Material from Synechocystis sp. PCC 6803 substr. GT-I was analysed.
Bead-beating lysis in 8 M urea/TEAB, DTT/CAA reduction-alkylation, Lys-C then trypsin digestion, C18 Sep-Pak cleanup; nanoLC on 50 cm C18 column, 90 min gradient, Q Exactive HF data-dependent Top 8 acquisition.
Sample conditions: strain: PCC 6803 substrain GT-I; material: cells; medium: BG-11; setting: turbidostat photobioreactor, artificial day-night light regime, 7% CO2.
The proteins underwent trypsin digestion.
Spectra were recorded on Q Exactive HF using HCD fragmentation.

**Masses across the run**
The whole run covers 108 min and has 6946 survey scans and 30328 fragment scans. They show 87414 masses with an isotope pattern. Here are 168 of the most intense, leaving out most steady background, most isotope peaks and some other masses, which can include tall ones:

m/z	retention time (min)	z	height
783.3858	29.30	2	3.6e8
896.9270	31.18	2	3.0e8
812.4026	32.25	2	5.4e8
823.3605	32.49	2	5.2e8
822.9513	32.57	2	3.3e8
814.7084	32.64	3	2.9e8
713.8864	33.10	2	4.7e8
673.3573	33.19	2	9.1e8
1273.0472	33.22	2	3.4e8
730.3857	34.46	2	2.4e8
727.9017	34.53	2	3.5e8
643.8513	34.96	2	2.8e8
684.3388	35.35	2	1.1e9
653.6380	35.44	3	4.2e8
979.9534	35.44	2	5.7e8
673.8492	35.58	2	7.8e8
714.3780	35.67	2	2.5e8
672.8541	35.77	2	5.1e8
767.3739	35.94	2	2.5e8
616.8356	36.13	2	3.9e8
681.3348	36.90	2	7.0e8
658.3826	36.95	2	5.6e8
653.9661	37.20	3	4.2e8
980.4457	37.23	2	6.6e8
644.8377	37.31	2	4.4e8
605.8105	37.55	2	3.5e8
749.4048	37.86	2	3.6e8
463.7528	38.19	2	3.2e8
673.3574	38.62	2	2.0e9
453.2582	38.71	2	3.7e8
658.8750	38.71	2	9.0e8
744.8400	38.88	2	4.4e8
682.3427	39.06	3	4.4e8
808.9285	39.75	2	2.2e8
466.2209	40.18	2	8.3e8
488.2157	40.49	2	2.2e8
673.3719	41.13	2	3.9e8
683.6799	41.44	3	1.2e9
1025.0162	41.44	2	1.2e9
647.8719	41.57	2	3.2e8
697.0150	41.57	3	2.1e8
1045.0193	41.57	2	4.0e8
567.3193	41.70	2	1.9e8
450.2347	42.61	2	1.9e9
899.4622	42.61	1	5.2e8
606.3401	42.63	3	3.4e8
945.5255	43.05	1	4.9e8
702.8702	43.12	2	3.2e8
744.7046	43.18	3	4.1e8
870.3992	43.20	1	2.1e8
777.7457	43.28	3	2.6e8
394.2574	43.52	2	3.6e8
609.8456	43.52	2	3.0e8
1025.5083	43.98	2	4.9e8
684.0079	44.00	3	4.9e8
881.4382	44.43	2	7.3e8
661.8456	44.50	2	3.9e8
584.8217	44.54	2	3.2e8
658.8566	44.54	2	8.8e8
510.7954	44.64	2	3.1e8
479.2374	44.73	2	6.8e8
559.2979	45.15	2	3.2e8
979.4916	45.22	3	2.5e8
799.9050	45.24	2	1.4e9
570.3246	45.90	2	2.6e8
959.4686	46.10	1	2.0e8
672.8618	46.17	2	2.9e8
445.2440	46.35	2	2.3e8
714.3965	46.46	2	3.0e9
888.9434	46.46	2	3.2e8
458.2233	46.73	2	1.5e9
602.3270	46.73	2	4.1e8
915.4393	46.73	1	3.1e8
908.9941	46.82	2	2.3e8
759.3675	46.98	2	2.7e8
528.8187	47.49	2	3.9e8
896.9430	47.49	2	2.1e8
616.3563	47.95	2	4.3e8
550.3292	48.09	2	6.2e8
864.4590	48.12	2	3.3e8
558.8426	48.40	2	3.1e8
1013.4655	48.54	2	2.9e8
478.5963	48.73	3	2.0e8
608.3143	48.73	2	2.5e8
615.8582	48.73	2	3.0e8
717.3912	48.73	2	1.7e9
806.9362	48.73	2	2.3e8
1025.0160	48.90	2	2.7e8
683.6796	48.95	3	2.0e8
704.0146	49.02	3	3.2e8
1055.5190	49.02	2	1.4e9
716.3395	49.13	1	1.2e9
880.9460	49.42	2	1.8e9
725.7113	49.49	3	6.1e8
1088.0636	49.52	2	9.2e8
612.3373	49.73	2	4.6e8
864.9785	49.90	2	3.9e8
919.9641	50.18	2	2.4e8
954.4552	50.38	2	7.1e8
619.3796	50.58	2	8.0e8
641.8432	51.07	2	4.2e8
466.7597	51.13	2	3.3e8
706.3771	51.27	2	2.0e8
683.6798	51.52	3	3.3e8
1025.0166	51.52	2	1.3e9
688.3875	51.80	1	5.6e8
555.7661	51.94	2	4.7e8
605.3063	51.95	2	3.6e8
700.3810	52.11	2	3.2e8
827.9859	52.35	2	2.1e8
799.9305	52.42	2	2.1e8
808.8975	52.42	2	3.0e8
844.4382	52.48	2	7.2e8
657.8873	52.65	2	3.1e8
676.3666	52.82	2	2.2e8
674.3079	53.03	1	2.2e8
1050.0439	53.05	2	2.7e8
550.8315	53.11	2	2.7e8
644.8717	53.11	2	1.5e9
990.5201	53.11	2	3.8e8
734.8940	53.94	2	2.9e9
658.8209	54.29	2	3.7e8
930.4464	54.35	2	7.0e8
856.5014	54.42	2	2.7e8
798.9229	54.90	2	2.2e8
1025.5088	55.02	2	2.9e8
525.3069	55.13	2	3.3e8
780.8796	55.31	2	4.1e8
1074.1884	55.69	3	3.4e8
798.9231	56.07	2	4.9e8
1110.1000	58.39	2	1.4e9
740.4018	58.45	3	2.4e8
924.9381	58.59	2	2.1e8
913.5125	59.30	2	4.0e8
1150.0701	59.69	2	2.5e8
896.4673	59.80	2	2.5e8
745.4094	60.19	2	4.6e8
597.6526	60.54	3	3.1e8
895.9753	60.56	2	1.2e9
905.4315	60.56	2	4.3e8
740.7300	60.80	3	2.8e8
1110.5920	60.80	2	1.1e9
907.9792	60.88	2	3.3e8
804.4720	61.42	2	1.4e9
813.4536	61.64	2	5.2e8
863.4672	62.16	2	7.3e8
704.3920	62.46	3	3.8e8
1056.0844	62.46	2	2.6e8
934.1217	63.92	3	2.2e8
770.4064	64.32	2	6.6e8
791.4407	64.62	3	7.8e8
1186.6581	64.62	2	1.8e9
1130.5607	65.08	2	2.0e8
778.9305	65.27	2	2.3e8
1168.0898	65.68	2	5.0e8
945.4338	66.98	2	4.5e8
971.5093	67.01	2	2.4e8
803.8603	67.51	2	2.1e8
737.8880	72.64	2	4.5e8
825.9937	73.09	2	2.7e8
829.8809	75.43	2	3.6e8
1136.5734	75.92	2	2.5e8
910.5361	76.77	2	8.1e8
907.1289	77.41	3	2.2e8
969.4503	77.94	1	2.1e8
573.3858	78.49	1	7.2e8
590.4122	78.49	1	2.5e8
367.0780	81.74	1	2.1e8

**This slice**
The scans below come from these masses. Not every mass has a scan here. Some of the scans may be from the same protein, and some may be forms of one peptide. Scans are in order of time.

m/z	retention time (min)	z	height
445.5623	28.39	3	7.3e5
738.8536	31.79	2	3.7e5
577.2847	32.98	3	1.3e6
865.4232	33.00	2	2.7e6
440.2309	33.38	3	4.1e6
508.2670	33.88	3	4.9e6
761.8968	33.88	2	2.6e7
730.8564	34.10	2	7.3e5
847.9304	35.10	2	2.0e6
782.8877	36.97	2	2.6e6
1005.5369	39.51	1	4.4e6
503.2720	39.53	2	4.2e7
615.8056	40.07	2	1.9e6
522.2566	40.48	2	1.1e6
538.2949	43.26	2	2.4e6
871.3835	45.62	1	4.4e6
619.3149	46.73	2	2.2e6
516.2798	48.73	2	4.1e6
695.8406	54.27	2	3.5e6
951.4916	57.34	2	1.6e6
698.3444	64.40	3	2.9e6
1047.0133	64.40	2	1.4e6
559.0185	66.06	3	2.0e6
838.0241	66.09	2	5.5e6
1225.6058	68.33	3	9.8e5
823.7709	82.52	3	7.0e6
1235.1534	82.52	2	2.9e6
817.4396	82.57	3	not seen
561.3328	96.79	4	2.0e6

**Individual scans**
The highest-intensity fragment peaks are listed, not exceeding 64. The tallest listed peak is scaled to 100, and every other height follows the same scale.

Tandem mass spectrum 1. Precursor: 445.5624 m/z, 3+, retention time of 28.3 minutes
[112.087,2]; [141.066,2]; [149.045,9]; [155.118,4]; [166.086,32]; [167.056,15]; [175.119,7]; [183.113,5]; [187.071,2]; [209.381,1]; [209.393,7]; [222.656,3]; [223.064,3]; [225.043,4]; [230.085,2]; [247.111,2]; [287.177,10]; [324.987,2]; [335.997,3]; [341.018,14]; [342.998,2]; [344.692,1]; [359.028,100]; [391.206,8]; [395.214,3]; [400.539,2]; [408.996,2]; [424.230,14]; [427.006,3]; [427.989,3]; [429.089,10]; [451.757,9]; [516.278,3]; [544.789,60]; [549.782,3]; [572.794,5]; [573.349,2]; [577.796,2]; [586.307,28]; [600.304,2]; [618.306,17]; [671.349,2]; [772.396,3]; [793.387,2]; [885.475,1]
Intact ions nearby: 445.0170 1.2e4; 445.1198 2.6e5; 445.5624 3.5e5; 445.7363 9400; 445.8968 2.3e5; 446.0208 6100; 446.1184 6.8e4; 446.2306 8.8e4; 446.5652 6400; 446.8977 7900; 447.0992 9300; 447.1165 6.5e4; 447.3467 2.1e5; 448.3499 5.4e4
First choice: VM(+15.99)GELTDELRR
Confidence: 99%
Marked peaks: 175.119 -> y1; 222.656 -> y3(2+); 573.349 -> y4; 287.177 -> y4(2+); 344.692 -> y5(2+); 395.214 -> y6(2+); 451.757 -> y7(2+); 516.278 -> y8(2+); 544.789 -> y9(2+); 618.306 -> y10(2+); 247.111 -> b2; 671.349 -> y5-17; 772.396 -> y6-17; 885.475 -> y7-17; 586.307 -> y10-64(2+); 183.113 -> b2-64; 424.230 -> precursor-64(3+); 112.087 -> imm R-17

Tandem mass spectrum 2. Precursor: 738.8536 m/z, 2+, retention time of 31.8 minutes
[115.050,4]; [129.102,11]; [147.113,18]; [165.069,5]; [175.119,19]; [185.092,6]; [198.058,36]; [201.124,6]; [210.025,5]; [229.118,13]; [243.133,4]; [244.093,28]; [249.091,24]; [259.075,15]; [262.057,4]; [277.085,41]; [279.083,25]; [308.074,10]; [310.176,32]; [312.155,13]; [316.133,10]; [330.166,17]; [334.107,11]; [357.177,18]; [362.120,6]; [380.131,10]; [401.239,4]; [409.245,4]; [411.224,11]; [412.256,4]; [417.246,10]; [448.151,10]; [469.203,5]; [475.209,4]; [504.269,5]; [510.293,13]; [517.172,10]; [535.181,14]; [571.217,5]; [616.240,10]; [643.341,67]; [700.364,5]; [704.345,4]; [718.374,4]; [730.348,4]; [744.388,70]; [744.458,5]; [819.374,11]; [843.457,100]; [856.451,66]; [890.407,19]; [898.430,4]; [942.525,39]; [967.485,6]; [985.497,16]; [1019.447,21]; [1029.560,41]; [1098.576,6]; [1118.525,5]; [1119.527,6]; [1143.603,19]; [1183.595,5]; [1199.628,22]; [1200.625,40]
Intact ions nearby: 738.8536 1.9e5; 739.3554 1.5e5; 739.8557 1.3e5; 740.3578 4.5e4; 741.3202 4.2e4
First choice: M(+15.99)EGNSVVTPEIER
Confidence: 99%
Marked peaks: 175.119 -> y1; 417.246 -> y3; 643.341 -> y5; 744.388 -> y6; 843.457 -> y7; 942.525 -> y8; 1029.560 -> y9; 1143.603 -> y10; 1200.625 -> y11; 277.085 -> b2; 334.107 -> b3; 448.151 -> b4; 535.181 -> b5; 1183.595 -> y11-17; 259.075 -> b2-18; 517.172 -> b5-18; 616.240 -> b6-18; 249.091 -> a2; 730.348 -> precursor-17(2+); 201.124 -> int. VT; 243.133 -> int. EI
Further peaks fit a co-eluting peptide: M(+15.99)MTLEPNQEQLK, 2+, precursor 739.36. Ions: 147.113 -> y1; 279.083 -> b2; 380.131 -> b3; 856.451 -> y7; 985.497 -> y8; 1098.576 -> y9; 1199.628 -> y10

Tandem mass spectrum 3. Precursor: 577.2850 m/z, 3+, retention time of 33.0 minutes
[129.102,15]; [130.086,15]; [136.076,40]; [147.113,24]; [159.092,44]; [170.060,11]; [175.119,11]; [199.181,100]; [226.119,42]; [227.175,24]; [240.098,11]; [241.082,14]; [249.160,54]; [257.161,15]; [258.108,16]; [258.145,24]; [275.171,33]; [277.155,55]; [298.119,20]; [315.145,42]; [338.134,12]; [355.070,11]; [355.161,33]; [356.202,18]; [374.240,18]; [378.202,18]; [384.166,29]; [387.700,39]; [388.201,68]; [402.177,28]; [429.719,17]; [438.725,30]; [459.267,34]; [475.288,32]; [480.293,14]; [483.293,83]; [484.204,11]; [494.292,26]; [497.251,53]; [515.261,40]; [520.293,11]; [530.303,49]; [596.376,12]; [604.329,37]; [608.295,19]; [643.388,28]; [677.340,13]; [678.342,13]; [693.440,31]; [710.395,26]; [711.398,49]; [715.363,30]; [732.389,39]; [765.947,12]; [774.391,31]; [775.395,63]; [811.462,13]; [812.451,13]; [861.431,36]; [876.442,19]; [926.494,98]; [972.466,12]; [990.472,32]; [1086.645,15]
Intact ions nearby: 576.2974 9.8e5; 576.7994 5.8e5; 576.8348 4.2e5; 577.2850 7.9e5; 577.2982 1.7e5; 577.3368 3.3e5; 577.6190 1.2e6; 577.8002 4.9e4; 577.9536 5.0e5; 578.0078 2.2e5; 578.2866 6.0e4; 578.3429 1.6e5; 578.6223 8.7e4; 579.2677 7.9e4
First choice: WQSLPQEEQETVQK
Confidence: 99%
Marked peaks: 147.113 -> y1; 275.171 -> y2; 374.240 -> y3; 475.288 -> y4; 604.329 -> y5; 732.389 -> y6; 861.431 -> y7; 990.472 -> y8; 608.295 -> y10(2+); 315.145 -> b2; 402.177 -> b3; 515.261 -> b4; 129.102 -> y1-18; 130.086 -> y1-17; 257.161 -> y2-18; 258.145 -> y2-17; 715.363 -> y6-17; 972.466 -> y8-18; 298.119 -> b2-17; 384.166 -> b3-18; 497.251 -> b4-18; 355.161 -> int. PQE; 484.204 -> int. PQEE; 159.092 -> imm W

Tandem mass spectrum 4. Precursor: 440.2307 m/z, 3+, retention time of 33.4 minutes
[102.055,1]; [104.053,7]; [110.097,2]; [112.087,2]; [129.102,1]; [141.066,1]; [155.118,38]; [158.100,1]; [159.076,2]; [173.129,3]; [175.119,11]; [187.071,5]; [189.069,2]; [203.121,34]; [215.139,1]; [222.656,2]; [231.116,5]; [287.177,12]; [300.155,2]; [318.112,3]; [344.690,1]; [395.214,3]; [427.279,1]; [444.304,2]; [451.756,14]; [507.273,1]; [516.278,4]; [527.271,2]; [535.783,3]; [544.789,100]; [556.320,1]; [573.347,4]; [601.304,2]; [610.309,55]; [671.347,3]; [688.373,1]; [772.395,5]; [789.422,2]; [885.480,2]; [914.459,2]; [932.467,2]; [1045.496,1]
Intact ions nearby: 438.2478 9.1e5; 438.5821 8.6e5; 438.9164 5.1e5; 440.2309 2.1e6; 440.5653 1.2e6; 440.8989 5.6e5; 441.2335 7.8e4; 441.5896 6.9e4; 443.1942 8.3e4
Compared with scan 1, the neutral mass is about 16.00 Da lighter. Shared peaks include scan 1's y3(2+), y4, y4(2+), y5(2+), y6(2+), y7(2+), y8(2+) and y9(2+). Shifted by that mass, divided by the ion's charge: that scan's b2 to 231.116, y10(2+) to 610.309.
First choice: VMGELTDELRR
Confidence: 99%
Marked peaks: 175.119 -> y1; 444.304 -> y3; 222.656 -> y3(2+); 573.347 -> y4; 287.177 -> y4(2+); 688.373 -> y5; 344.690 -> y5(2+); 789.422 -> y6; 395.214 -> y6(2+); 451.756 -> y7(2+); 516.278 -> y8(2+); 544.789 -> y9(2+); 610.309 -> y10(2+); 231.116 -> b2; 427.279 -> y3-17; 556.320 -> y4-17; 671.347 -> y5-17; 772.395 -> y6-17; 885.480 -> y7-17; 507.273 -> y8-18(2+); 535.783 -> y9-18(2+); 601.304 -> y10-18(2+); 203.121 -> a2; 159.076 -> int. GE-28; 187.071 -> int. GE; 189.069 -> int. MG; 215.139 -> int. LT; 300.155 -> int. GEL; 318.112 -> int. MGE; 102.055 -> imm E; 104.053 -> imm M; 112.087 -> imm R-17

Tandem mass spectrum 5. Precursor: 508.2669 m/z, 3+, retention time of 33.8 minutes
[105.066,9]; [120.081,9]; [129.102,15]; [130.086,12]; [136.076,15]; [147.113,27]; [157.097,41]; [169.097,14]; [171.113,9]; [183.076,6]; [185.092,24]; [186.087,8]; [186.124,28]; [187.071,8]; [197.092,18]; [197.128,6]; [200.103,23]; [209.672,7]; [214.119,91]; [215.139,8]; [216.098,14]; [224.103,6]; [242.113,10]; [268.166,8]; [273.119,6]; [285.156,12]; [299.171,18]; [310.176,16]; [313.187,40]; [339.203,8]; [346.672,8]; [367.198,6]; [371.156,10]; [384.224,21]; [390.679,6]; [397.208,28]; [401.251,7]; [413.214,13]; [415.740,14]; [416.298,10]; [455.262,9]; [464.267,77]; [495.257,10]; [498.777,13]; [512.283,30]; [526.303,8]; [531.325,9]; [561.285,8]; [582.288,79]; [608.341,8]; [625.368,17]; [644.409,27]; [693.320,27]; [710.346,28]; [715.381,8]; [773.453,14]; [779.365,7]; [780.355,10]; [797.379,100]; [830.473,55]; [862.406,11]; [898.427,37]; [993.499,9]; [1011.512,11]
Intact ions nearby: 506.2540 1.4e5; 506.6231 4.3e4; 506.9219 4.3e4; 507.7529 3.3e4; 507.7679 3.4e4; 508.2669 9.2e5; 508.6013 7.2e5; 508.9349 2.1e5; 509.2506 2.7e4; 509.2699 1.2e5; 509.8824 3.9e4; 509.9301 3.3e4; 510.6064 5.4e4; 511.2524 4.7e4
First choice: VNVAQLTSQGQSYK
Confidence: 99%
Marked peaks: 147.113 -> y1; 310.176 -> y2; 397.208 -> y3; 582.288 -> y5; 710.346 -> y6; 797.379 -> y7; 898.427 -> y8; 1011.512 -> y9; 214.119 -> b2; 313.187 -> b3; 384.224 -> b4; 512.283 -> b5; 625.368 -> b6; 129.102 -> y1-18; 130.086 -> y1-17; 693.320 -> y6-17; 346.672 -> y6-18(2+); 779.365 -> y7-18; 780.355 -> y7-17; 390.679 -> y7-17(2+); 993.499 -> y9-18; 561.285 -> y10-18(2+); 197.092 -> b2-17; 367.198 -> b4-17; 495.257 -> b5-17; 608.341 -> b6-17; 186.124 -> a2; 171.113 -> int. VA; 186.087 -> int. QG; 197.128 -> int. LT-18; 200.103 -> int. AQ; 215.139 -> int. LT; 216.098 -> int. SQ; 273.119 -> int. SQG; 285.156 -> int. NVA; 299.171 -> int. VAQ; 413.214 -> int. NVAQ; 136.076 -> imm Y

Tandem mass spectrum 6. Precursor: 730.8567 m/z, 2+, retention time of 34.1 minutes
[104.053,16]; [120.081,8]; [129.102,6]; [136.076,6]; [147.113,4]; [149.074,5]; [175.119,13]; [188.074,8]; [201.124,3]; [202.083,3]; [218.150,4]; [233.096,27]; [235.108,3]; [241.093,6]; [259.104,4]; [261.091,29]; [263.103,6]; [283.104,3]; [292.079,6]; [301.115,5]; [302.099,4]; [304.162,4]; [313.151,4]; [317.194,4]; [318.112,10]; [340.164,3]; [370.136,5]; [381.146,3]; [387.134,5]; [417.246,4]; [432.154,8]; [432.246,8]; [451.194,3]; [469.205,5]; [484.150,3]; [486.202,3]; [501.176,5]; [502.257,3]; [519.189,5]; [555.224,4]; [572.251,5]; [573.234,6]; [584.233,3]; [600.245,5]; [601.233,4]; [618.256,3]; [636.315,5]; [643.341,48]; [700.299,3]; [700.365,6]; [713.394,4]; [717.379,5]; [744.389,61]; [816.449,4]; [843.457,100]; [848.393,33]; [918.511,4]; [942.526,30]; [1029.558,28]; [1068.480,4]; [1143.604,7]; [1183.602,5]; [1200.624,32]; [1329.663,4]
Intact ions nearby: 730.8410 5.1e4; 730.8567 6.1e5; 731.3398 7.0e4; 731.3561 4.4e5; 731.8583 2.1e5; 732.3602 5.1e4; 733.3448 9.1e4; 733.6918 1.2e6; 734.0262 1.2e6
Relative to scan 2, the neutral mass is about 15.99 Da lighter. Recurring here: that scan's y3, y5, y6, y7, y8, y9, y10 and y11. Shifted by that mass: scan 2's b2 to 261.091, b3 to 318.112, b4 to 432.154, b5 to 519.189.
First choice: MEGNSVVTPEIER
Confidence: 99%
Marked peaks: 175.119 -> y1; 304.162 -> y2; 417.246 -> y3; 643.341 -> y5; 744.389 -> y6; 843.457 -> y7; 942.526 -> y8; 1029.558 -> y9; 1143.604 -> y10; 1200.624 -> y11; 1329.663 -> y12; 261.091 -> b2; 318.112 -> b3; 432.154 -> b4; 519.189 -> b5; 618.256 -> b6; 1183.602 -> y11-17; 501.176 -> b5-18; 600.245 -> b6-18; 601.233 -> b6-17; 700.299 -> b7-17; 233.096 -> a2; 201.124 -> int. VT; 202.083 -> int. NS; 241.093 -> int. GNS-18; 259.104 -> int. GNS; 283.104 -> int. EGN-18; 301.115 -> int. EGN; 104.053 -> imm M

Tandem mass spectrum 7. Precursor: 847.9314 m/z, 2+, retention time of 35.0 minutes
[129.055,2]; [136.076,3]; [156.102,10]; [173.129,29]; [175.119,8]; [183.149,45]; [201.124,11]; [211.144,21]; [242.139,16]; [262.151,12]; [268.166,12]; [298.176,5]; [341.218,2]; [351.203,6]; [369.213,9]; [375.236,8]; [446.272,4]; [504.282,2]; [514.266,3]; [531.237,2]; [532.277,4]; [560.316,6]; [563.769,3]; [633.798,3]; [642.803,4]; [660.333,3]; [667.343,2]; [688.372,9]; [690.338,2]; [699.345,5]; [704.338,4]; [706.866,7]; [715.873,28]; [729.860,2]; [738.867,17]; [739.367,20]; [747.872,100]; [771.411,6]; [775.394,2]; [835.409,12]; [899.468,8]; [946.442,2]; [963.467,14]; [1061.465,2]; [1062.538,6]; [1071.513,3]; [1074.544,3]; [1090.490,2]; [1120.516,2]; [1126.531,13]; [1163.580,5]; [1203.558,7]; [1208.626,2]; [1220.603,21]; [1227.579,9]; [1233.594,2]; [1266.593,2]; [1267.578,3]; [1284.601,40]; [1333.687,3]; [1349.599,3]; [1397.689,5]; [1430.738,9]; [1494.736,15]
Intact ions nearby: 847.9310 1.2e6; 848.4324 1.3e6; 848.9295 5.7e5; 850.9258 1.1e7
First choice: TVPIGTYQM(+15.99)QNALSR
Confidence: 99%
Marked peaks: 175.119 -> y1; 262.151 -> y2; 375.236 -> y3; 446.272 -> y4; 560.316 -> y5; 688.372 -> y6; 835.409 -> y7; 963.467 -> y8; 1126.531 -> y9; 563.769 -> y9(2+); 1227.579 -> y10; 1284.601 -> y11; 642.803 -> y11(2+); 1397.689 -> y12; 699.345 -> y12(2+); 1494.736 -> y13; 747.872 -> y13(2+); 201.124 -> b2; 298.176 -> b3; 771.411 -> y7-64; 899.468 -> y8-64; 946.442 -> y8-17; 1062.538 -> y9-64; 1163.580 -> y10-64; 1220.603 -> y11-64; 1266.593 -> y11-18; 1267.578 -> y11-17; 633.798 -> y11-18(2+); 1333.687 -> y12-64; 667.343 -> y12-64(2+); 690.338 -> y12-18(2+); 1430.738 -> y13-64; 715.873 -> y13-64(2+); 738.867 -> y13-18(2+); 173.129 -> a2; 183.149 -> int. PI-28; 211.144 -> int. PI; 268.166 -> int. PIG; 369.213 -> int. PIGT; 532.277 -> int. PIGTY; 660.333 -> int. PIGTYQ; 136.076 -> imm Y; 739.367 -> y13-18(2+) iso1

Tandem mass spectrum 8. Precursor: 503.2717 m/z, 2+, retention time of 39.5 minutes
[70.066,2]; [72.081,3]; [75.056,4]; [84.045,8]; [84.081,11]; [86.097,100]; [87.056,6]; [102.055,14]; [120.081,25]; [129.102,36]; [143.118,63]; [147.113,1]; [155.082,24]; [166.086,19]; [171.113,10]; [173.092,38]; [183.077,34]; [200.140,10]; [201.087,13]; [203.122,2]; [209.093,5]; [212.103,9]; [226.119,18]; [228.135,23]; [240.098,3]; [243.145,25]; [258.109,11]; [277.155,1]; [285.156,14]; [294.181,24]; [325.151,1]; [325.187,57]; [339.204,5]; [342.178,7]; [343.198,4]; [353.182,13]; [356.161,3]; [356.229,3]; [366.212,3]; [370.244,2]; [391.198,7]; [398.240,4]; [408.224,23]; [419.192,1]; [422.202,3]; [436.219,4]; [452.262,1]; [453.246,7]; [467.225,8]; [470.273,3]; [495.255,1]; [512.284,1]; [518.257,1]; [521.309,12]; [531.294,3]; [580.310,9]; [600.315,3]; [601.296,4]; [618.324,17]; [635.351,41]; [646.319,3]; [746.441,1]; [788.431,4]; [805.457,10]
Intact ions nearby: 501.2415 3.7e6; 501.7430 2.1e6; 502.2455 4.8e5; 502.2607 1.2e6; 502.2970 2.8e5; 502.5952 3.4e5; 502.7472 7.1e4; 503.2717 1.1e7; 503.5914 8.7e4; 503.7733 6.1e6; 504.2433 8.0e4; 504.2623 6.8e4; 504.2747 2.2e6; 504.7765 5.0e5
First choice: EAGINLNKF
Confidence: 99%
Marked peaks: 166.086 -> y1; 294.181 -> y2; 408.224 -> y3; 521.309 -> y4; 635.351 -> y5; 805.457 -> y7; 201.087 -> b2; 258.109 -> b3; 277.155 -> y2-17; 391.198 -> y3-17; 618.324 -> y5-17; 366.212 -> y6-17(2+); 788.431 -> y7-17; 183.077 -> b2-18; 240.098 -> b3-18; 353.182 -> b4-18; 467.225 -> b5-18; 580.310 -> b6-18; 102.055 -> a1; 173.092 -> a2; 143.118 -> int. GI-28; 171.113 -> int. GI; 200.140 -> int. IN-28; 228.135 -> int. IN; 243.145 -> int. NK; 285.156 -> int. GIN; 342.178 -> int. NLN; 356.229 -> int. LNK; 398.240 -> int. GINL; 470.273 -> int. NLNK; 84.045 -> imm E-18; 84.081 -> imm K-17; 86.097 -> imm L/I; 87.056 -> imm N; 120.081 -> imm F

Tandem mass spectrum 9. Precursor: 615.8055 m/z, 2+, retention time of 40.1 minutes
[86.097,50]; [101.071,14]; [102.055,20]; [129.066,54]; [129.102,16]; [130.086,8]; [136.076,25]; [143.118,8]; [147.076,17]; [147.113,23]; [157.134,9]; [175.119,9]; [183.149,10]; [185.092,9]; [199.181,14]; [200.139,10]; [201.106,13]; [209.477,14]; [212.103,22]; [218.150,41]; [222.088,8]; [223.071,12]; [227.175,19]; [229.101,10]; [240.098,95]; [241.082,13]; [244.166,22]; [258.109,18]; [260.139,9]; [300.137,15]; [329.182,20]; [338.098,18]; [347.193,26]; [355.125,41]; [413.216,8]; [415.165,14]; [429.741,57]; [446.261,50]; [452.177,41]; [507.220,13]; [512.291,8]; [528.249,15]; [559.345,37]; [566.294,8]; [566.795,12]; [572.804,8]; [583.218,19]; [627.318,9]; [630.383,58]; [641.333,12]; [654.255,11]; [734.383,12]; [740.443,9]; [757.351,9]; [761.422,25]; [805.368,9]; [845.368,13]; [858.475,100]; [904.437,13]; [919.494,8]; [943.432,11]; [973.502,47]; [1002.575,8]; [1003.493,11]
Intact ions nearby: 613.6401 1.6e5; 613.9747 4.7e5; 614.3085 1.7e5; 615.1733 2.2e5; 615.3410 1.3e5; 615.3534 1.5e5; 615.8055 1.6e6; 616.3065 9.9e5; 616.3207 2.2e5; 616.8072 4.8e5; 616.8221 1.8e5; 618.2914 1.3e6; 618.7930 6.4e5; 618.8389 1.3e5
First choice: EQDPMAIVEAK
Confidence: 99%
Marked peaks: 147.113 -> y1; 218.150 -> y2; 347.193 -> y3; 446.261 -> y4; 559.345 -> y5; 630.383 -> y6; 761.422 -> y7; 858.475 -> y8; 429.741 -> y8(2+); 973.502 -> y9; 258.109 -> b2; 129.102 -> y1-18; 130.086 -> y1-17; 200.139 -> y2-18; 329.182 -> y3-18; 240.098 -> b2-18; 241.082 -> b2-17; 355.125 -> b3-18; 452.177 -> b4-18; 583.218 -> b5-18; 654.255 -> b6-18; 102.055 -> a1; 201.106 -> int. PM-28; 229.101 -> int. PM; 300.137 -> int. PMA; 415.165 -> int. DPMA; 512.291 -> int. PMAIV; 641.333 -> int. PMAIVE; 86.097 -> imm L/I; 101.071 -> imm Q

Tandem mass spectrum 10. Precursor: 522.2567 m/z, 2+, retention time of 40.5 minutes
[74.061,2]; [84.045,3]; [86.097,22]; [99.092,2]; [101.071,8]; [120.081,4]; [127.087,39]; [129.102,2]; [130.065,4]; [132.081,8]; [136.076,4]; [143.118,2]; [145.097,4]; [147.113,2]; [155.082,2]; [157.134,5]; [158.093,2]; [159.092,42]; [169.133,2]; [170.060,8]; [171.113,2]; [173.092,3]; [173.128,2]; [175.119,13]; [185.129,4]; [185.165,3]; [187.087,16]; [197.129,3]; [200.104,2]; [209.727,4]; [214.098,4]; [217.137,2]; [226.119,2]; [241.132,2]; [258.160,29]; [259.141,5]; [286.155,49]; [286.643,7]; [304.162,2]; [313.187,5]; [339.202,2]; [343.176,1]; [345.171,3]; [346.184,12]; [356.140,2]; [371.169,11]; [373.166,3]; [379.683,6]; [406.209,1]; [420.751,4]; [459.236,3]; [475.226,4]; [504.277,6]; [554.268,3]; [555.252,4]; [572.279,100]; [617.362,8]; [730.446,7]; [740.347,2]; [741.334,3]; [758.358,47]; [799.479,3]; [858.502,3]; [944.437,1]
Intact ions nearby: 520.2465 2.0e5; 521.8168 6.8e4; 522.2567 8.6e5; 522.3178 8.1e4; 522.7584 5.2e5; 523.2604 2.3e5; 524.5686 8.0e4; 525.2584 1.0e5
First choice: VWWPEGNR
Confidence: 99%
Marked peaks: 175.119 -> y1; 346.184 -> y3; 475.226 -> y4; 572.279 -> y5; 286.643 -> y5(2+); 758.358 -> y6; 379.683 -> y6(2+); 944.437 -> y7; 286.155 -> b2; 158.093 -> y1-17; 554.268 -> y5-18; 555.252 -> y5-17; 740.347 -> y6-18; 741.334 -> y6-17; 371.169 -> y6-17(2+); 258.160 -> a2; 345.171 -> int. WW-28; 373.166 -> int. WW; 84.045 -> imm E-18; 159.092 -> imm W

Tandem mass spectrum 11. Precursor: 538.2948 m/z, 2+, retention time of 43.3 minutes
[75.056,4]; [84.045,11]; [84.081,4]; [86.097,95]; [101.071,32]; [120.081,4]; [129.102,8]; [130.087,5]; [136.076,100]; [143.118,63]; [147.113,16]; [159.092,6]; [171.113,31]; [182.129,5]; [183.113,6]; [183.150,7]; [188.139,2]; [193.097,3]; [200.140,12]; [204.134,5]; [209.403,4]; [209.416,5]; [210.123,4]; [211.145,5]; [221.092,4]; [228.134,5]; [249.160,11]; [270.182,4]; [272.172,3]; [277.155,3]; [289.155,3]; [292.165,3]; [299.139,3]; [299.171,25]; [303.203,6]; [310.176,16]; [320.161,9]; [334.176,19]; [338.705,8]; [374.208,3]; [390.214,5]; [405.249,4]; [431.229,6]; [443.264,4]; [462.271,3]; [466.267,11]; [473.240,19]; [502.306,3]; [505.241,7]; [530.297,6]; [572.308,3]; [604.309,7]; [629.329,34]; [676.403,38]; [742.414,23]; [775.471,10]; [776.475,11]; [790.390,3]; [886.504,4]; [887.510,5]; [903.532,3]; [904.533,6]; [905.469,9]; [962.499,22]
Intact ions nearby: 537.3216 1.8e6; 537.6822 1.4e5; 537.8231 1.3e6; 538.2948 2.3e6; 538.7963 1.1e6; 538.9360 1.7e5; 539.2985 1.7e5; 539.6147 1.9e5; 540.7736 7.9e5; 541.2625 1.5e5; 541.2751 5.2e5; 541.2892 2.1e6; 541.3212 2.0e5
First choice: LGYLGVYYK
Confidence: 99%
Marked peaks: 147.113 -> y1; 310.176 -> y2; 473.240 -> y3; 572.308 -> y4; 629.329 -> y5; 742.414 -> y6; 905.469 -> y7; 962.499 -> y8; 171.113 -> b2; 334.176 -> b3; 129.102 -> y1-18; 130.087 -> y1-17; 292.165 -> y2-18; 143.118 -> a2; 193.097 -> int. GY-28; 221.092 -> int. GY; 249.160 -> int. YL-28; 270.182 -> int. LGV; 277.155 -> int. YL; 320.161 -> int. GVY; 84.081 -> imm K-17; 86.097 -> imm L/I; 136.076 -> imm Y
Further peaks fit a co-eluting peptide: GIQVPIYGVK, 2+, precursor 537.32. Ions: 299.171 -> b3; 303.203 -> y3; 466.267 -> y4; 676.403 -> y6; 775.471 -> y7; 903.532 -> y8

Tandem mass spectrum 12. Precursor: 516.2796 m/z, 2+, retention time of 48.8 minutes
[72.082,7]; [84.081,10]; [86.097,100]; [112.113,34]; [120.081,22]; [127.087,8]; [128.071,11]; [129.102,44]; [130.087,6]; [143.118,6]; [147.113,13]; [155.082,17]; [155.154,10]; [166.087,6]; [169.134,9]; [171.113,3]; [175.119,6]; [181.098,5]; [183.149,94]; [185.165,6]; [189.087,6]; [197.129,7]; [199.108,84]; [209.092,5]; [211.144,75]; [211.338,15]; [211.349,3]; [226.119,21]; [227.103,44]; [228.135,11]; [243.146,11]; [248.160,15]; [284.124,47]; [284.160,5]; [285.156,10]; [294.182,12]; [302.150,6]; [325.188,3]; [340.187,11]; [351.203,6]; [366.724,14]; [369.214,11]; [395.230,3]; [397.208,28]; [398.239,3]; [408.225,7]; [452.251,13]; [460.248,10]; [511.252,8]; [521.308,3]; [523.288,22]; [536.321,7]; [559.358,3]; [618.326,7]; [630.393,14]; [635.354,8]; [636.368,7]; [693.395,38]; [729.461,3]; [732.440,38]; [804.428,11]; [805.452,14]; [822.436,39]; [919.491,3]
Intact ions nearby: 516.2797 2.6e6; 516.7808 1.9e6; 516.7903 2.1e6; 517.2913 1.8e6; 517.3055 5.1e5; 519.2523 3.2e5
Relative to scan 8, this peptide measures about 26.02 Da heavier. The peaks in common include scan 8's y1, y2, y3, y4, y5 and y7. Moved by the same mass: scan 8's b2 to 227.103, b3 to 284.124.
First choice: (+26.02)-EAGINLNKF
Confidence: 90%
Marked peaks: 166.087 -> y1; 294.182 -> y2; 408.225 -> y3; 521.308 -> y4; 635.354 -> y5; 805.452 -> y7; 227.103 -> b2; 284.124 -> b3; 397.208 -> b4; 511.252 -> b5; 618.326 -> y5-17; 209.092 -> b2-18; 128.071 -> a1; 199.108 -> a2; 369.214 -> a4; 285.156 -> int. GIN; 398.239 -> int. GINL; 84.081 -> imm K-17; 86.097 -> imm L/I; 120.081 -> imm F

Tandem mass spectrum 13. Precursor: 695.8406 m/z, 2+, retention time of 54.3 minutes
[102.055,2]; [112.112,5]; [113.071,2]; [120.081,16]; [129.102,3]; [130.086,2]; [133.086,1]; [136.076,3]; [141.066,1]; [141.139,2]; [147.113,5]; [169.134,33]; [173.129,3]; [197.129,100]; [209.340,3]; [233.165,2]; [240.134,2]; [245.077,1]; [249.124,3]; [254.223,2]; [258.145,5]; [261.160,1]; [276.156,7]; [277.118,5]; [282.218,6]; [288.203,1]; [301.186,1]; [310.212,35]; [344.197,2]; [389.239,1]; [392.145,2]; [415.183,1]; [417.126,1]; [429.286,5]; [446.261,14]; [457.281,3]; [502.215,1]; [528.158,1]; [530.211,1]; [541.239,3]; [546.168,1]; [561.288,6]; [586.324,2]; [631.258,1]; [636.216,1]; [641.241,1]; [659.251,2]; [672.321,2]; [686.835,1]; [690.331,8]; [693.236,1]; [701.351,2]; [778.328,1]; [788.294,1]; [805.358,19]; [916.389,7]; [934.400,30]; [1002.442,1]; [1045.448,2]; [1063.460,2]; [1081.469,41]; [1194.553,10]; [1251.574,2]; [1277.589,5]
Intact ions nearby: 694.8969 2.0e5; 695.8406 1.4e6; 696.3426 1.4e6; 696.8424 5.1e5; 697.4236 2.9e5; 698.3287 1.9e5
First choice: (+26.02)-LGLFEDEDGIEK
Confidence: 85%
Marked peaks: 147.113 -> y1; 276.156 -> y2; 389.239 -> y3; 446.261 -> y4; 561.288 -> y5; 690.331 -> y6; 805.358 -> y7; 934.400 -> y8; 1081.469 -> y9; 541.239 -> y9(2+); 1194.553 -> y10; 1251.574 -> y11; 197.129 -> b2; 310.212 -> b3; 457.281 -> b4; 586.324 -> b5; 701.351 -> b6; 1002.442 -> b9; 129.102 -> y1-18; 130.086 -> y1-17; 258.145 -> y2-18; 672.321 -> y6-18; 916.389 -> y8-18; 1063.460 -> y9-18; 112.112 -> a1; 169.134 -> a2; 282.218 -> a3; 429.286 -> a4; 686.835 -> precursor-18(2+); 233.165 -> int. LF-28; 245.077 -> int. ED; 249.124 -> int. FE-28; 261.160 -> int. LF; 277.118 -> int. FE; 392.145 -> int. FED; 415.183 -> int. EDGI; 417.126 -> int. DEDG; 102.055 -> imm E; 120.081 -> imm F

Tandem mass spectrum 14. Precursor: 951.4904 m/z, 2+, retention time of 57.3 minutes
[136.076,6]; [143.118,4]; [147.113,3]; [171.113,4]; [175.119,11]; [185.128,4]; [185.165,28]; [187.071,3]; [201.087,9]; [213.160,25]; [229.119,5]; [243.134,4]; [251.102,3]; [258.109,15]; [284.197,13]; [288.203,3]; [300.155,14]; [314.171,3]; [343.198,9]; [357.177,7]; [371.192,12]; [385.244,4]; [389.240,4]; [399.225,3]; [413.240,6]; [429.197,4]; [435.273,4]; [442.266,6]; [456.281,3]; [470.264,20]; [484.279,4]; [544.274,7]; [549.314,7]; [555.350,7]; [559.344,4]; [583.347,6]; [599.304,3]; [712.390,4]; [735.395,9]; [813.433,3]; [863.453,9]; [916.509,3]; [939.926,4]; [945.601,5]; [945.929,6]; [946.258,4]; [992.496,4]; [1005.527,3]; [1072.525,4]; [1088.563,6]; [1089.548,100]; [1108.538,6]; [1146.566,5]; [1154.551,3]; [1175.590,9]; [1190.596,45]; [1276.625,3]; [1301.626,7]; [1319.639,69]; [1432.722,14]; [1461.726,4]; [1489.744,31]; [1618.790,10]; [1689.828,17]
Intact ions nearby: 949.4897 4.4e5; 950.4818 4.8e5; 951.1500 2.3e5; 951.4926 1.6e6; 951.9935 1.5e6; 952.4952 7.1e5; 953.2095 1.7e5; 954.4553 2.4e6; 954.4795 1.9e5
First choice: VIAEGIETPEQWNFLR
Confidence: 99%
Marked peaks: 175.119 -> y1; 288.203 -> y2; 435.273 -> y3; 549.314 -> y4; 735.395 -> y5; 863.453 -> y6; 992.496 -> y7; 1089.548 -> y8; 1190.596 -> y9; 1319.639 -> y10; 1432.722 -> y11; 1489.744 -> y12; 1618.790 -> y13; 1689.828 -> y14; 213.160 -> b2; 284.197 -> b3; 413.240 -> b4; 470.264 -> b5; 583.347 -> b6; 712.390 -> b7; 813.433 -> b8; 1072.525 -> y8-17; 1301.626 -> y10-18; 185.165 -> a2; 385.244 -> a4; 442.266 -> a5; 555.350 -> a6; 143.118 -> int. GI-28; 171.113 -> int. GI; 185.128 -> int. IA; 187.071 -> int. EG; 201.087 -> int. AE; 243.134 -> int. IE; 258.109 -> int. EQ; 300.155 -> int. EGI; 314.171 -> int. IAE; 371.192 -> int. IAEG; 429.197 -> int. EGIE

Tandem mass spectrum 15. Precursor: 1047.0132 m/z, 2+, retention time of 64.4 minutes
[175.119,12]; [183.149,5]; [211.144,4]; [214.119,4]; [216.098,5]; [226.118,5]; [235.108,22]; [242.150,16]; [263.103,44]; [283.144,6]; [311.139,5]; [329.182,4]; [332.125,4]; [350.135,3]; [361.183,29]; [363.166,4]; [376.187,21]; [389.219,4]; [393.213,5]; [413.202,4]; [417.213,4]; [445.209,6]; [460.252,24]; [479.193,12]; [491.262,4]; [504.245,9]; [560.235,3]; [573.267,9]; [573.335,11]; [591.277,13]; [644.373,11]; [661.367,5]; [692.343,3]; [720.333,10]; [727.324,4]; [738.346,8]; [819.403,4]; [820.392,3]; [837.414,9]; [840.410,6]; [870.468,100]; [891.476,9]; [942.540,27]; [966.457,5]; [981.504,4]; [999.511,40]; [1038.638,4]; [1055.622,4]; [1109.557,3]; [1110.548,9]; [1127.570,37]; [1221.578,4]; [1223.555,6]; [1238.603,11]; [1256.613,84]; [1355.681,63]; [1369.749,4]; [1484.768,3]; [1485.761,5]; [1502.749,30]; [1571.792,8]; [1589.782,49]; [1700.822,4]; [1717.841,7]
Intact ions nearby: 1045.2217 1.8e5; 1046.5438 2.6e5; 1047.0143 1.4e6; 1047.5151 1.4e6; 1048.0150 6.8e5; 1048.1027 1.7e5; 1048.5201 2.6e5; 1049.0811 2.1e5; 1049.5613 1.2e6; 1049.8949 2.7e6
First choice: DFLQSFVEQEPEAIVGER
Confidence: 99%
Marked peaks: 175.119 -> y1; 361.183 -> y3; 460.252 -> y4; 573.335 -> y5; 644.373 -> y6; 870.468 -> y8; 999.511 -> y9; 1127.570 -> y10; 1256.613 -> y11; 1355.681 -> y12; 1502.749 -> y13; 1589.782 -> y14; 1717.841 -> y15; 263.103 -> b2; 376.187 -> b3; 504.245 -> b4; 591.277 -> b5; 738.346 -> b6; 837.414 -> b7; 966.457 -> b8; 1223.555 -> b10; 981.504 -> y9-18; 1109.557 -> y10-18; 1110.548 -> y10-17; 1238.603 -> y11-18; 1700.822 -> y15-17; 573.267 -> b5-18; 720.333 -> b6-18; 819.403 -> b7-18; 820.392 -> b7-17; 235.108 -> a2; 216.098 -> int. QS; 242.150 -> int. LQ; 329.182 -> int. LQS; 363.166 -> int. QSF; 389.219 -> int. FLQ

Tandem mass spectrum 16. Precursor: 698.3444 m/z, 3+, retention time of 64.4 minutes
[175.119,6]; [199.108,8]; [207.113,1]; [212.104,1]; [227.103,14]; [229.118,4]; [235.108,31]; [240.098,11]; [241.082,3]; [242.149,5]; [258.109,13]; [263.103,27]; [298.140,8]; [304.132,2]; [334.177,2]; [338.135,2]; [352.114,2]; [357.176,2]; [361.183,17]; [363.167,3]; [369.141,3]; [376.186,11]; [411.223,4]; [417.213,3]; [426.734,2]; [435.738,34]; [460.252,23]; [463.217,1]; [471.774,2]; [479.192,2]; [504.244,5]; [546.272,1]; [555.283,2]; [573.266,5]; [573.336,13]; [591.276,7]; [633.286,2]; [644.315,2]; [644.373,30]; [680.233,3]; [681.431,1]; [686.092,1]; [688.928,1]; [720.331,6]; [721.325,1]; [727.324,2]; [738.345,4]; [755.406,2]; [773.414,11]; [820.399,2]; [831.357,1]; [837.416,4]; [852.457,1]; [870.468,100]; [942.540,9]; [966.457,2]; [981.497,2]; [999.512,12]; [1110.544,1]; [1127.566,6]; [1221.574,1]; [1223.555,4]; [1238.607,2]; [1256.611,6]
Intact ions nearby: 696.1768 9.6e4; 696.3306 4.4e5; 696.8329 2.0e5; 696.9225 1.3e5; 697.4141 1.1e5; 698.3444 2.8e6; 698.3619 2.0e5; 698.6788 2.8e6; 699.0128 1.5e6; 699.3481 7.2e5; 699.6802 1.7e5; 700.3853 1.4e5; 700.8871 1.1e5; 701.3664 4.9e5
Same neutral mass as scan 15, at another charge and at about the same time. The peaks in common include that scan's y3, y4, y5, y6, y8, y9, y10 and y11.
First choice: DFLQSFVEQEPEAIVGER
Confidence: 99%
Marked peaks: 175.119 -> y1; 361.183 -> y3; 460.252 -> y4; 573.336 -> y5; 644.373 -> y6; 773.414 -> y7; 870.468 -> y8; 435.738 -> y8(2+); 999.512 -> y9; 1127.566 -> y10; 1256.611 -> y11; 263.103 -> b2; 376.186 -> b3; 504.244 -> b4; 591.276 -> b5; 738.345 -> b6; 837.416 -> b7; 966.457 -> b8; 1223.555 -> b10; 755.406 -> y7-18; 852.457 -> y8-18; 426.734 -> y8-18(2+); 981.497 -> y9-18; 1110.544 -> y10-17; 555.283 -> y10-18(2+); 1238.607 -> y11-18; 573.266 -> b5-18; 720.331 -> b6-18; 721.325 -> b6-17; 235.108 -> a2; 199.108 -> int. EP-28; 227.103 -> int. EP; 229.118 -> int. VE; 240.098 -> int. EQ-18; 242.149 -> int. LQ; 258.109 -> int. EQ; 298.140 -> int. PEA; 334.177 -> int. SFV; 357.176 -> int. VEQ; 363.167 -> int. QSF; 411.223 -> int. PEAI; 463.217 -> int. SFVE

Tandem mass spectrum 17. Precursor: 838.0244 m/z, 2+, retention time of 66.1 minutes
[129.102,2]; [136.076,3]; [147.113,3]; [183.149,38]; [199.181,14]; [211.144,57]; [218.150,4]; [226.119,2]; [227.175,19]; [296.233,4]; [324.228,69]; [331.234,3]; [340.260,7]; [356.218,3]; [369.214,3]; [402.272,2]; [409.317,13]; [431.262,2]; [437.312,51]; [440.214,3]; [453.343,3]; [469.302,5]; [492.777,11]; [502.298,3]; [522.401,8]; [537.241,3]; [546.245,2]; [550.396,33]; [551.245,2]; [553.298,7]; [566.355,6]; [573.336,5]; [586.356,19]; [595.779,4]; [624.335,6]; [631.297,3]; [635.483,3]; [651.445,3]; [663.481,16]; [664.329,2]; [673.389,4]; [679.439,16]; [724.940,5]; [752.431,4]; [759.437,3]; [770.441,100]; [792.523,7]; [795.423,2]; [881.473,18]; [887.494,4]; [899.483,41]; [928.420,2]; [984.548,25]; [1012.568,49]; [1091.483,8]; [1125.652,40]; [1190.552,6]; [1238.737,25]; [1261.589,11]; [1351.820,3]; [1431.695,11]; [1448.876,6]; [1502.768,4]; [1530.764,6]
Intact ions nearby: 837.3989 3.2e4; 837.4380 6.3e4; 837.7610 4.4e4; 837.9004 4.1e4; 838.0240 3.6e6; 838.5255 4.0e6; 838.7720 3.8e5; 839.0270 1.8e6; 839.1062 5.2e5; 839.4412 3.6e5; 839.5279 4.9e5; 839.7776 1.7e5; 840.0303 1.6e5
First choice: LLPIILLEPSPSALAK
Confidence: 99%
Marked peaks: 147.113 -> y1; 218.150 -> y2; 331.234 -> y3; 402.272 -> y4; 586.356 -> y6; 673.389 -> y7; 770.441 -> y8; 899.483 -> y9; 1012.568 -> y10; 1125.652 -> y11; 1238.737 -> y12; 1351.820 -> y13; 1448.876 -> y14; 724.940 -> y14(2+); 227.175 -> b2; 324.228 -> b3; 437.312 -> b4; 550.396 -> b5; 663.481 -> b6; 129.102 -> y1-18; 752.431 -> y8-18; 881.473 -> y9-18; 199.181 -> a2; 296.233 -> a3; 409.317 -> a4; 522.401 -> a5; 635.483 -> a6; 183.149 -> int. LP-28; 211.144 -> int. LP; 340.260 -> int. IIL; 356.218 -> int. LLE; 369.214 -> int. PSAL; 440.214 -> int. PSPSA; 453.343 -> int. IILL; 469.302 -> int. ILLE; 553.298 -> int. PSPSAL; 679.439 -> int. PIILLE

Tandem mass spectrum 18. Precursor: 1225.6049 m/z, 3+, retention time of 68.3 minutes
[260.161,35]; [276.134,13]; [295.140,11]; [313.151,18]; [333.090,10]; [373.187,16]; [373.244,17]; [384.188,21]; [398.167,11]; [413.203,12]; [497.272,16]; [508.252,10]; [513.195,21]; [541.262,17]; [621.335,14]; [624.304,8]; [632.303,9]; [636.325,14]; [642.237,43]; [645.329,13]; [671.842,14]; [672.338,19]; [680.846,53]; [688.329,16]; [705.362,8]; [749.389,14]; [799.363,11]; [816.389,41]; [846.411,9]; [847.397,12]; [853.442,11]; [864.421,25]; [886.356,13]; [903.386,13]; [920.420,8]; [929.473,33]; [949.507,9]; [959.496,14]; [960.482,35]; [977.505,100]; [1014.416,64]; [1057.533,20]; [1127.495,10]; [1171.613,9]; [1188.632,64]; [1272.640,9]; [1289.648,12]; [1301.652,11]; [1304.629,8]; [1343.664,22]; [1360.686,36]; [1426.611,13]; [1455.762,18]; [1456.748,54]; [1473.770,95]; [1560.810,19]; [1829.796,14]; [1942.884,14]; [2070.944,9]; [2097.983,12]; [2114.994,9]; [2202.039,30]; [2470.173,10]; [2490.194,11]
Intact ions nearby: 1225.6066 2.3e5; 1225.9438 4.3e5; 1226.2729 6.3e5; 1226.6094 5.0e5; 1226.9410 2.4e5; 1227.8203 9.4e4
First choice: QEIHIQDLPSQALPGDQDEPFQPSLDQFQIQL
Confidence: 90%
Marked peaks: 260.161 -> y2; 373.244 -> y3; 1188.632 -> y10; 1560.810 -> y13; 2202.039 -> y19; 508.252 -> b4; 621.335 -> b5; 749.389 -> b6; 864.421 -> b7; 977.505 -> b8; 1289.648 -> b11; 645.329 -> b11(2+); 1360.686 -> b12; 680.846 -> b12(2+); 1473.770 -> b13; 2114.994 -> b19; 846.411 -> b7-18; 847.397 -> b7-17; 959.496 -> b8-18; 960.482 -> b8-17; 1057.533 -> b9-17; 636.325 -> b11-18(2+); 1343.664 -> b12-17; 671.842 -> b12-18(2+); 672.338 -> b12-17(2+); 1455.762 -> b13-18; 1456.748 -> b13-17; 2097.983 -> b19-17; 2470.173 -> b22-17; 949.507 -> a8; 276.134 -> int. FQ; 295.140 -> int. PSQ-18; 313.151 -> int. PSQ; 373.187 -> int. PFQ; 384.188 -> int. PSQA; 398.167 -> int. PGDQ; 413.203 -> int. DLPS; 497.272 -> int. PSQAL; 513.195 -> int. PGDQD; 541.262 -> int. PSLDQ; 642.237 -> int. PGDQDE; 688.329 -> int. PSLDQF

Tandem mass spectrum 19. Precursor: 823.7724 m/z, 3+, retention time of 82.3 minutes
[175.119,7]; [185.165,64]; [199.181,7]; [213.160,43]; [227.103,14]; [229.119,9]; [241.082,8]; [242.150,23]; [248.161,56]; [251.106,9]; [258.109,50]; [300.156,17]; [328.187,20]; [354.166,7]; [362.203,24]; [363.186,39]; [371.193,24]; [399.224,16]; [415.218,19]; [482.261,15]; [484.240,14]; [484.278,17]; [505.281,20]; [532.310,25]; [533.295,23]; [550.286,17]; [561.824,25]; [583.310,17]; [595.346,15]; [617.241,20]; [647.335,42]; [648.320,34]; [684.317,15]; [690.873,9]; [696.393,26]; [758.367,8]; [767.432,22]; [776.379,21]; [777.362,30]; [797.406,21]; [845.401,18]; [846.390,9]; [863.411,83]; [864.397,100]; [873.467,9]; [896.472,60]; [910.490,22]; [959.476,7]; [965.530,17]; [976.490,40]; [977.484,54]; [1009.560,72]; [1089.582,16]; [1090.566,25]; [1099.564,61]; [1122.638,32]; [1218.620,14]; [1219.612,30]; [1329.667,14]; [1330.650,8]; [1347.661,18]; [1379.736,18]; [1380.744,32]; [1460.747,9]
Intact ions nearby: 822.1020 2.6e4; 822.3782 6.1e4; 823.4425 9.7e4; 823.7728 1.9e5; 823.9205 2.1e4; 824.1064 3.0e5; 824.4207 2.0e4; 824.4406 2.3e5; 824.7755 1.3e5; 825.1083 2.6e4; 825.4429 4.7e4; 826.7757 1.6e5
First choice: IVDSPALAEIIQ(+0.98)ELLSEN(+0.98)GINTK
Confidence: 50%
Also possible: IVDSPALAEIIQELLSEN(+0.98)GIN(+0.98)TK (30%); IVDSPALAEIIQ(+0.98)ELLSENGIN(+0.98)TK (15%)
Marked peaks, taking the likeliest candidate: 248.161 -> y2; 362.203 -> y3; 532.310 -> y5; 647.335 -> y6; 776.379 -> y7; 863.411 -> y8; 976.490 -> y9; 1089.582 -> y10; 1218.620 -> y11; 1347.661 -> y12; 1460.747 -> y13; 213.160 -> b2; 328.187 -> b3; 415.218 -> b4; 583.310 -> b6; 696.393 -> b7; 767.432 -> b8; 896.472 -> b9; 1009.560 -> b10; 1122.638 -> b11; 758.367 -> y7-18; 845.401 -> y8-18; 846.390 -> y8-17; 959.476 -> y9-17; 1329.667 -> y12-18; 1330.650 -> y12-17; 185.165 -> a2; 482.261 -> int. PALAE; 595.346 -> int. PALAEI

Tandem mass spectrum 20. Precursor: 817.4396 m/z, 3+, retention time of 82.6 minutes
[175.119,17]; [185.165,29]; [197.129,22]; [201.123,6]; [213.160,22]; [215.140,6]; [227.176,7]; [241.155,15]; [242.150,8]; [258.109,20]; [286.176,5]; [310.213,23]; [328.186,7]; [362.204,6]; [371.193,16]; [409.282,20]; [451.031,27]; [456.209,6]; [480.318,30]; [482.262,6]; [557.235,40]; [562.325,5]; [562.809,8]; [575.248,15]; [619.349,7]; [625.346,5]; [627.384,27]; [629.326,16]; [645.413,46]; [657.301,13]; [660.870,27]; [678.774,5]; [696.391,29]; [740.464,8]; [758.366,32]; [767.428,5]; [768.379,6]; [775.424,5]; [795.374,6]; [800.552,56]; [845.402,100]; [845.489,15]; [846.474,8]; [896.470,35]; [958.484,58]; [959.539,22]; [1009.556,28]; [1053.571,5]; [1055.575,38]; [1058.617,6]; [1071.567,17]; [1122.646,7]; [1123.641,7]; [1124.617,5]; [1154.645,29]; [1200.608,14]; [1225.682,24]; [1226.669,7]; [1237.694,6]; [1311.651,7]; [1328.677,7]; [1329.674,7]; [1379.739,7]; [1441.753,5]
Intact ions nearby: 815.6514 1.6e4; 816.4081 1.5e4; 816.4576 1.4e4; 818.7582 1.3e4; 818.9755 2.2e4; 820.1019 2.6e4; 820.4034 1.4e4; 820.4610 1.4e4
First choice: IVDSPALAEIIQELLSEN(-17.03)GINTK
Confidence: 70%
Marked peaks: 362.204 -> y3; 629.326 -> y6; 758.366 -> y7; 845.402 -> y8; 958.484 -> y9; 1071.567 -> y10; 1200.608 -> y11; 1328.677 -> y12; 1441.753 -> y13; 213.160 -> b2; 328.186 -> b3; 696.391 -> b7; 767.428 -> b8; 896.470 -> b9; 1009.556 -> b10; 1122.646 -> b11; 1379.739 -> b13; 1311.651 -> y12-17; 185.165 -> a2; 371.193 -> int. IQE; 482.262 -> int. PALAE; 1123.641 -> b11 iso1; 1329.674 -> y12 iso1

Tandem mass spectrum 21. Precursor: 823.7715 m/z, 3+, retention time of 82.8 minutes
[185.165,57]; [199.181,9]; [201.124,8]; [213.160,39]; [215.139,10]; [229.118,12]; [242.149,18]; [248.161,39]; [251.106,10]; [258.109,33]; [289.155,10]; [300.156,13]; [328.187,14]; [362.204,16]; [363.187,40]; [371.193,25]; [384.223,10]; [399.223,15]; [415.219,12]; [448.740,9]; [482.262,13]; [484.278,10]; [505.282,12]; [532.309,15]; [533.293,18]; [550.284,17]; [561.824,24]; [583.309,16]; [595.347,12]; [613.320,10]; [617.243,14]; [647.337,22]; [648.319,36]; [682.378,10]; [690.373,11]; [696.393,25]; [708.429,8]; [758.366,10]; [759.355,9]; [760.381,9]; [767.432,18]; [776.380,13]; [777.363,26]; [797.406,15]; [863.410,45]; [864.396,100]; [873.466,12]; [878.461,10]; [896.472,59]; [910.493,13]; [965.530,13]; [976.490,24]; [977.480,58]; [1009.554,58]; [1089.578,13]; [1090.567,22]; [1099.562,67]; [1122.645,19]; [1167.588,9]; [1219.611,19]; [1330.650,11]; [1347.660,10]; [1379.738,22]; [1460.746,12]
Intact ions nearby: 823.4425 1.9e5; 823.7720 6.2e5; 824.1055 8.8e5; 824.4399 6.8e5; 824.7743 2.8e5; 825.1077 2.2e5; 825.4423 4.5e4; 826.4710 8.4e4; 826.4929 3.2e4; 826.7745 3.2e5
First choice: IVDSPALAEIIQELLSEN(+0.98)GIN(+0.98)TK
Confidence: 90%
Marked peaks: 248.161 -> y2; 363.187 -> y3; 533.293 -> y5; 648.319 -> y6; 777.363 -> y7; 864.396 -> y8; 977.480 -> y9; 1090.567 -> y10; 1219.611 -> y11; 1347.660 -> y12; 1460.746 -> y13; 213.160 -> b2; 328.187 -> b3; 415.219 -> b4; 583.309 -> b6; 696.393 -> b7; 767.432 -> b8; 896.472 -> b9; 1009.554 -> b10; 1122.645 -> b11; 1379.738 -> b13; 759.355 -> y7-18; 1330.650 -> y12-17; 878.461 -> b9-18; 185.165 -> a2; 201.124 -> int. LS; 229.118 -> int. IN(+0.98); 242.149 -> int. IQ; 258.109 -> int. QE; 371.193 -> int. IQE; 482.262 -> int. PALAE; 484.278 -> int. EIIQ; 595.347 -> int. PALAEI

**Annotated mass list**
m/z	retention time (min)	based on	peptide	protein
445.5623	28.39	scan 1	VM(+15.99)GELTDELRR	pilM
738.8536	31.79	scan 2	M(+15.99)EGNSVVTPEIER	cpcF
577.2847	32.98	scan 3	WQSLPQEEQETVQK	cpcF
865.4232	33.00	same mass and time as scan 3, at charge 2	WQSLPQEEQETVQK	cpcF
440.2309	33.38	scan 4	VMGELTDELRR	pilM
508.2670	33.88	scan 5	VNVAQLTSQGQSYK	pilM
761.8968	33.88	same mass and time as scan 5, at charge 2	VNVAQLTSQGQSYK	pilM
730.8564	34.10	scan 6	MEGNSVVTPEIER	cpcF
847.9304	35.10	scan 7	TVPIGTYQM(+15.99)QNALSR	pilM
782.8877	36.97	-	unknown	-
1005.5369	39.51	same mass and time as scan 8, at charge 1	EAGINLNKF	rpmB
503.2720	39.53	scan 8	EAGINLNKF	rpmB
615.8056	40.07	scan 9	EQDPMAIVEAK	Sll0169 protein (Q55559)
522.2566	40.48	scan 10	VWWPEGNR	rpmB
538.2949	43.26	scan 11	LGYLGVYYK	kaiA
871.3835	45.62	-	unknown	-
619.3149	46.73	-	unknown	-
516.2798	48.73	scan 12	(+26.02)-EAGINLNKF	rpmB
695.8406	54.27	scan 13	(+26.02)-LGLFEDEDGIEK	pilM
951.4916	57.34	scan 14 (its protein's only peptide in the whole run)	VIAEGIETPEQWNFLR	Regulatory components of sensory transduction system (P72843) (rests on one peptide)
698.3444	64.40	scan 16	DFLQSFVEQEPEAIVGER	cpcF
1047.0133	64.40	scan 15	DFLQSFVEQEPEAIVGER	cpcF
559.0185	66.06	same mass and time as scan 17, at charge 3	LLPIILLEPSPSALAK	kaiA
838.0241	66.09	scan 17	LLPIILLEPSPSALAK	kaiA
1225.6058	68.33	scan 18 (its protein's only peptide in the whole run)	QEIHIQDLPSQALPGDQDEPFQPSLDQFQIQL	Slr1127 protein (P72654) (rests on one peptide)
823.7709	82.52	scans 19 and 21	IVDSPALAEIIQELLSEN(+0.98)GIN(+0.98)TK	pilM
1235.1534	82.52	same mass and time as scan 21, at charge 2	IVDSPALAEIIQELLSEN(+0.98)GIN(+0.98)TK	pilM
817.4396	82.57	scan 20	IVDSPALAEIIQELLSEN(-17.03)GINTK (uncertain)	pilM, if the peptide is right
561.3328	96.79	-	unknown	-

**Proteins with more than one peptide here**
- Scans 1, 4, 5, 7, 13, 19 and 21: 5 peptides of Membrane protein (pilM, P74186). These scans cover residues 25-38, 57-79, 133-144, 223-237 and 280-290 of its 367 residues. Scan 20 may belong here too.
- Scans 2, 3, 6, 15 and 16: 3 peptides of Phycocyanin alpha phycocyanobilin lyase CpcF (cpcF, P72652). These scans cover residues 1-13, 132-145 and 186-203 of its 214 residues.
- Scans 8, 10 and 12: 2 peptides of Large ribosomal subunit protein bL28 (rpmB, P72851). These scans cover residues 38-45 and 70-78 of its 78 residues.
- Scans 11 and 17: 2 peptides of Circadian clock oscillator protein KaiA (kaiA, P74644). These scans cover residues 74-89 and 169-177 of its 299 residues.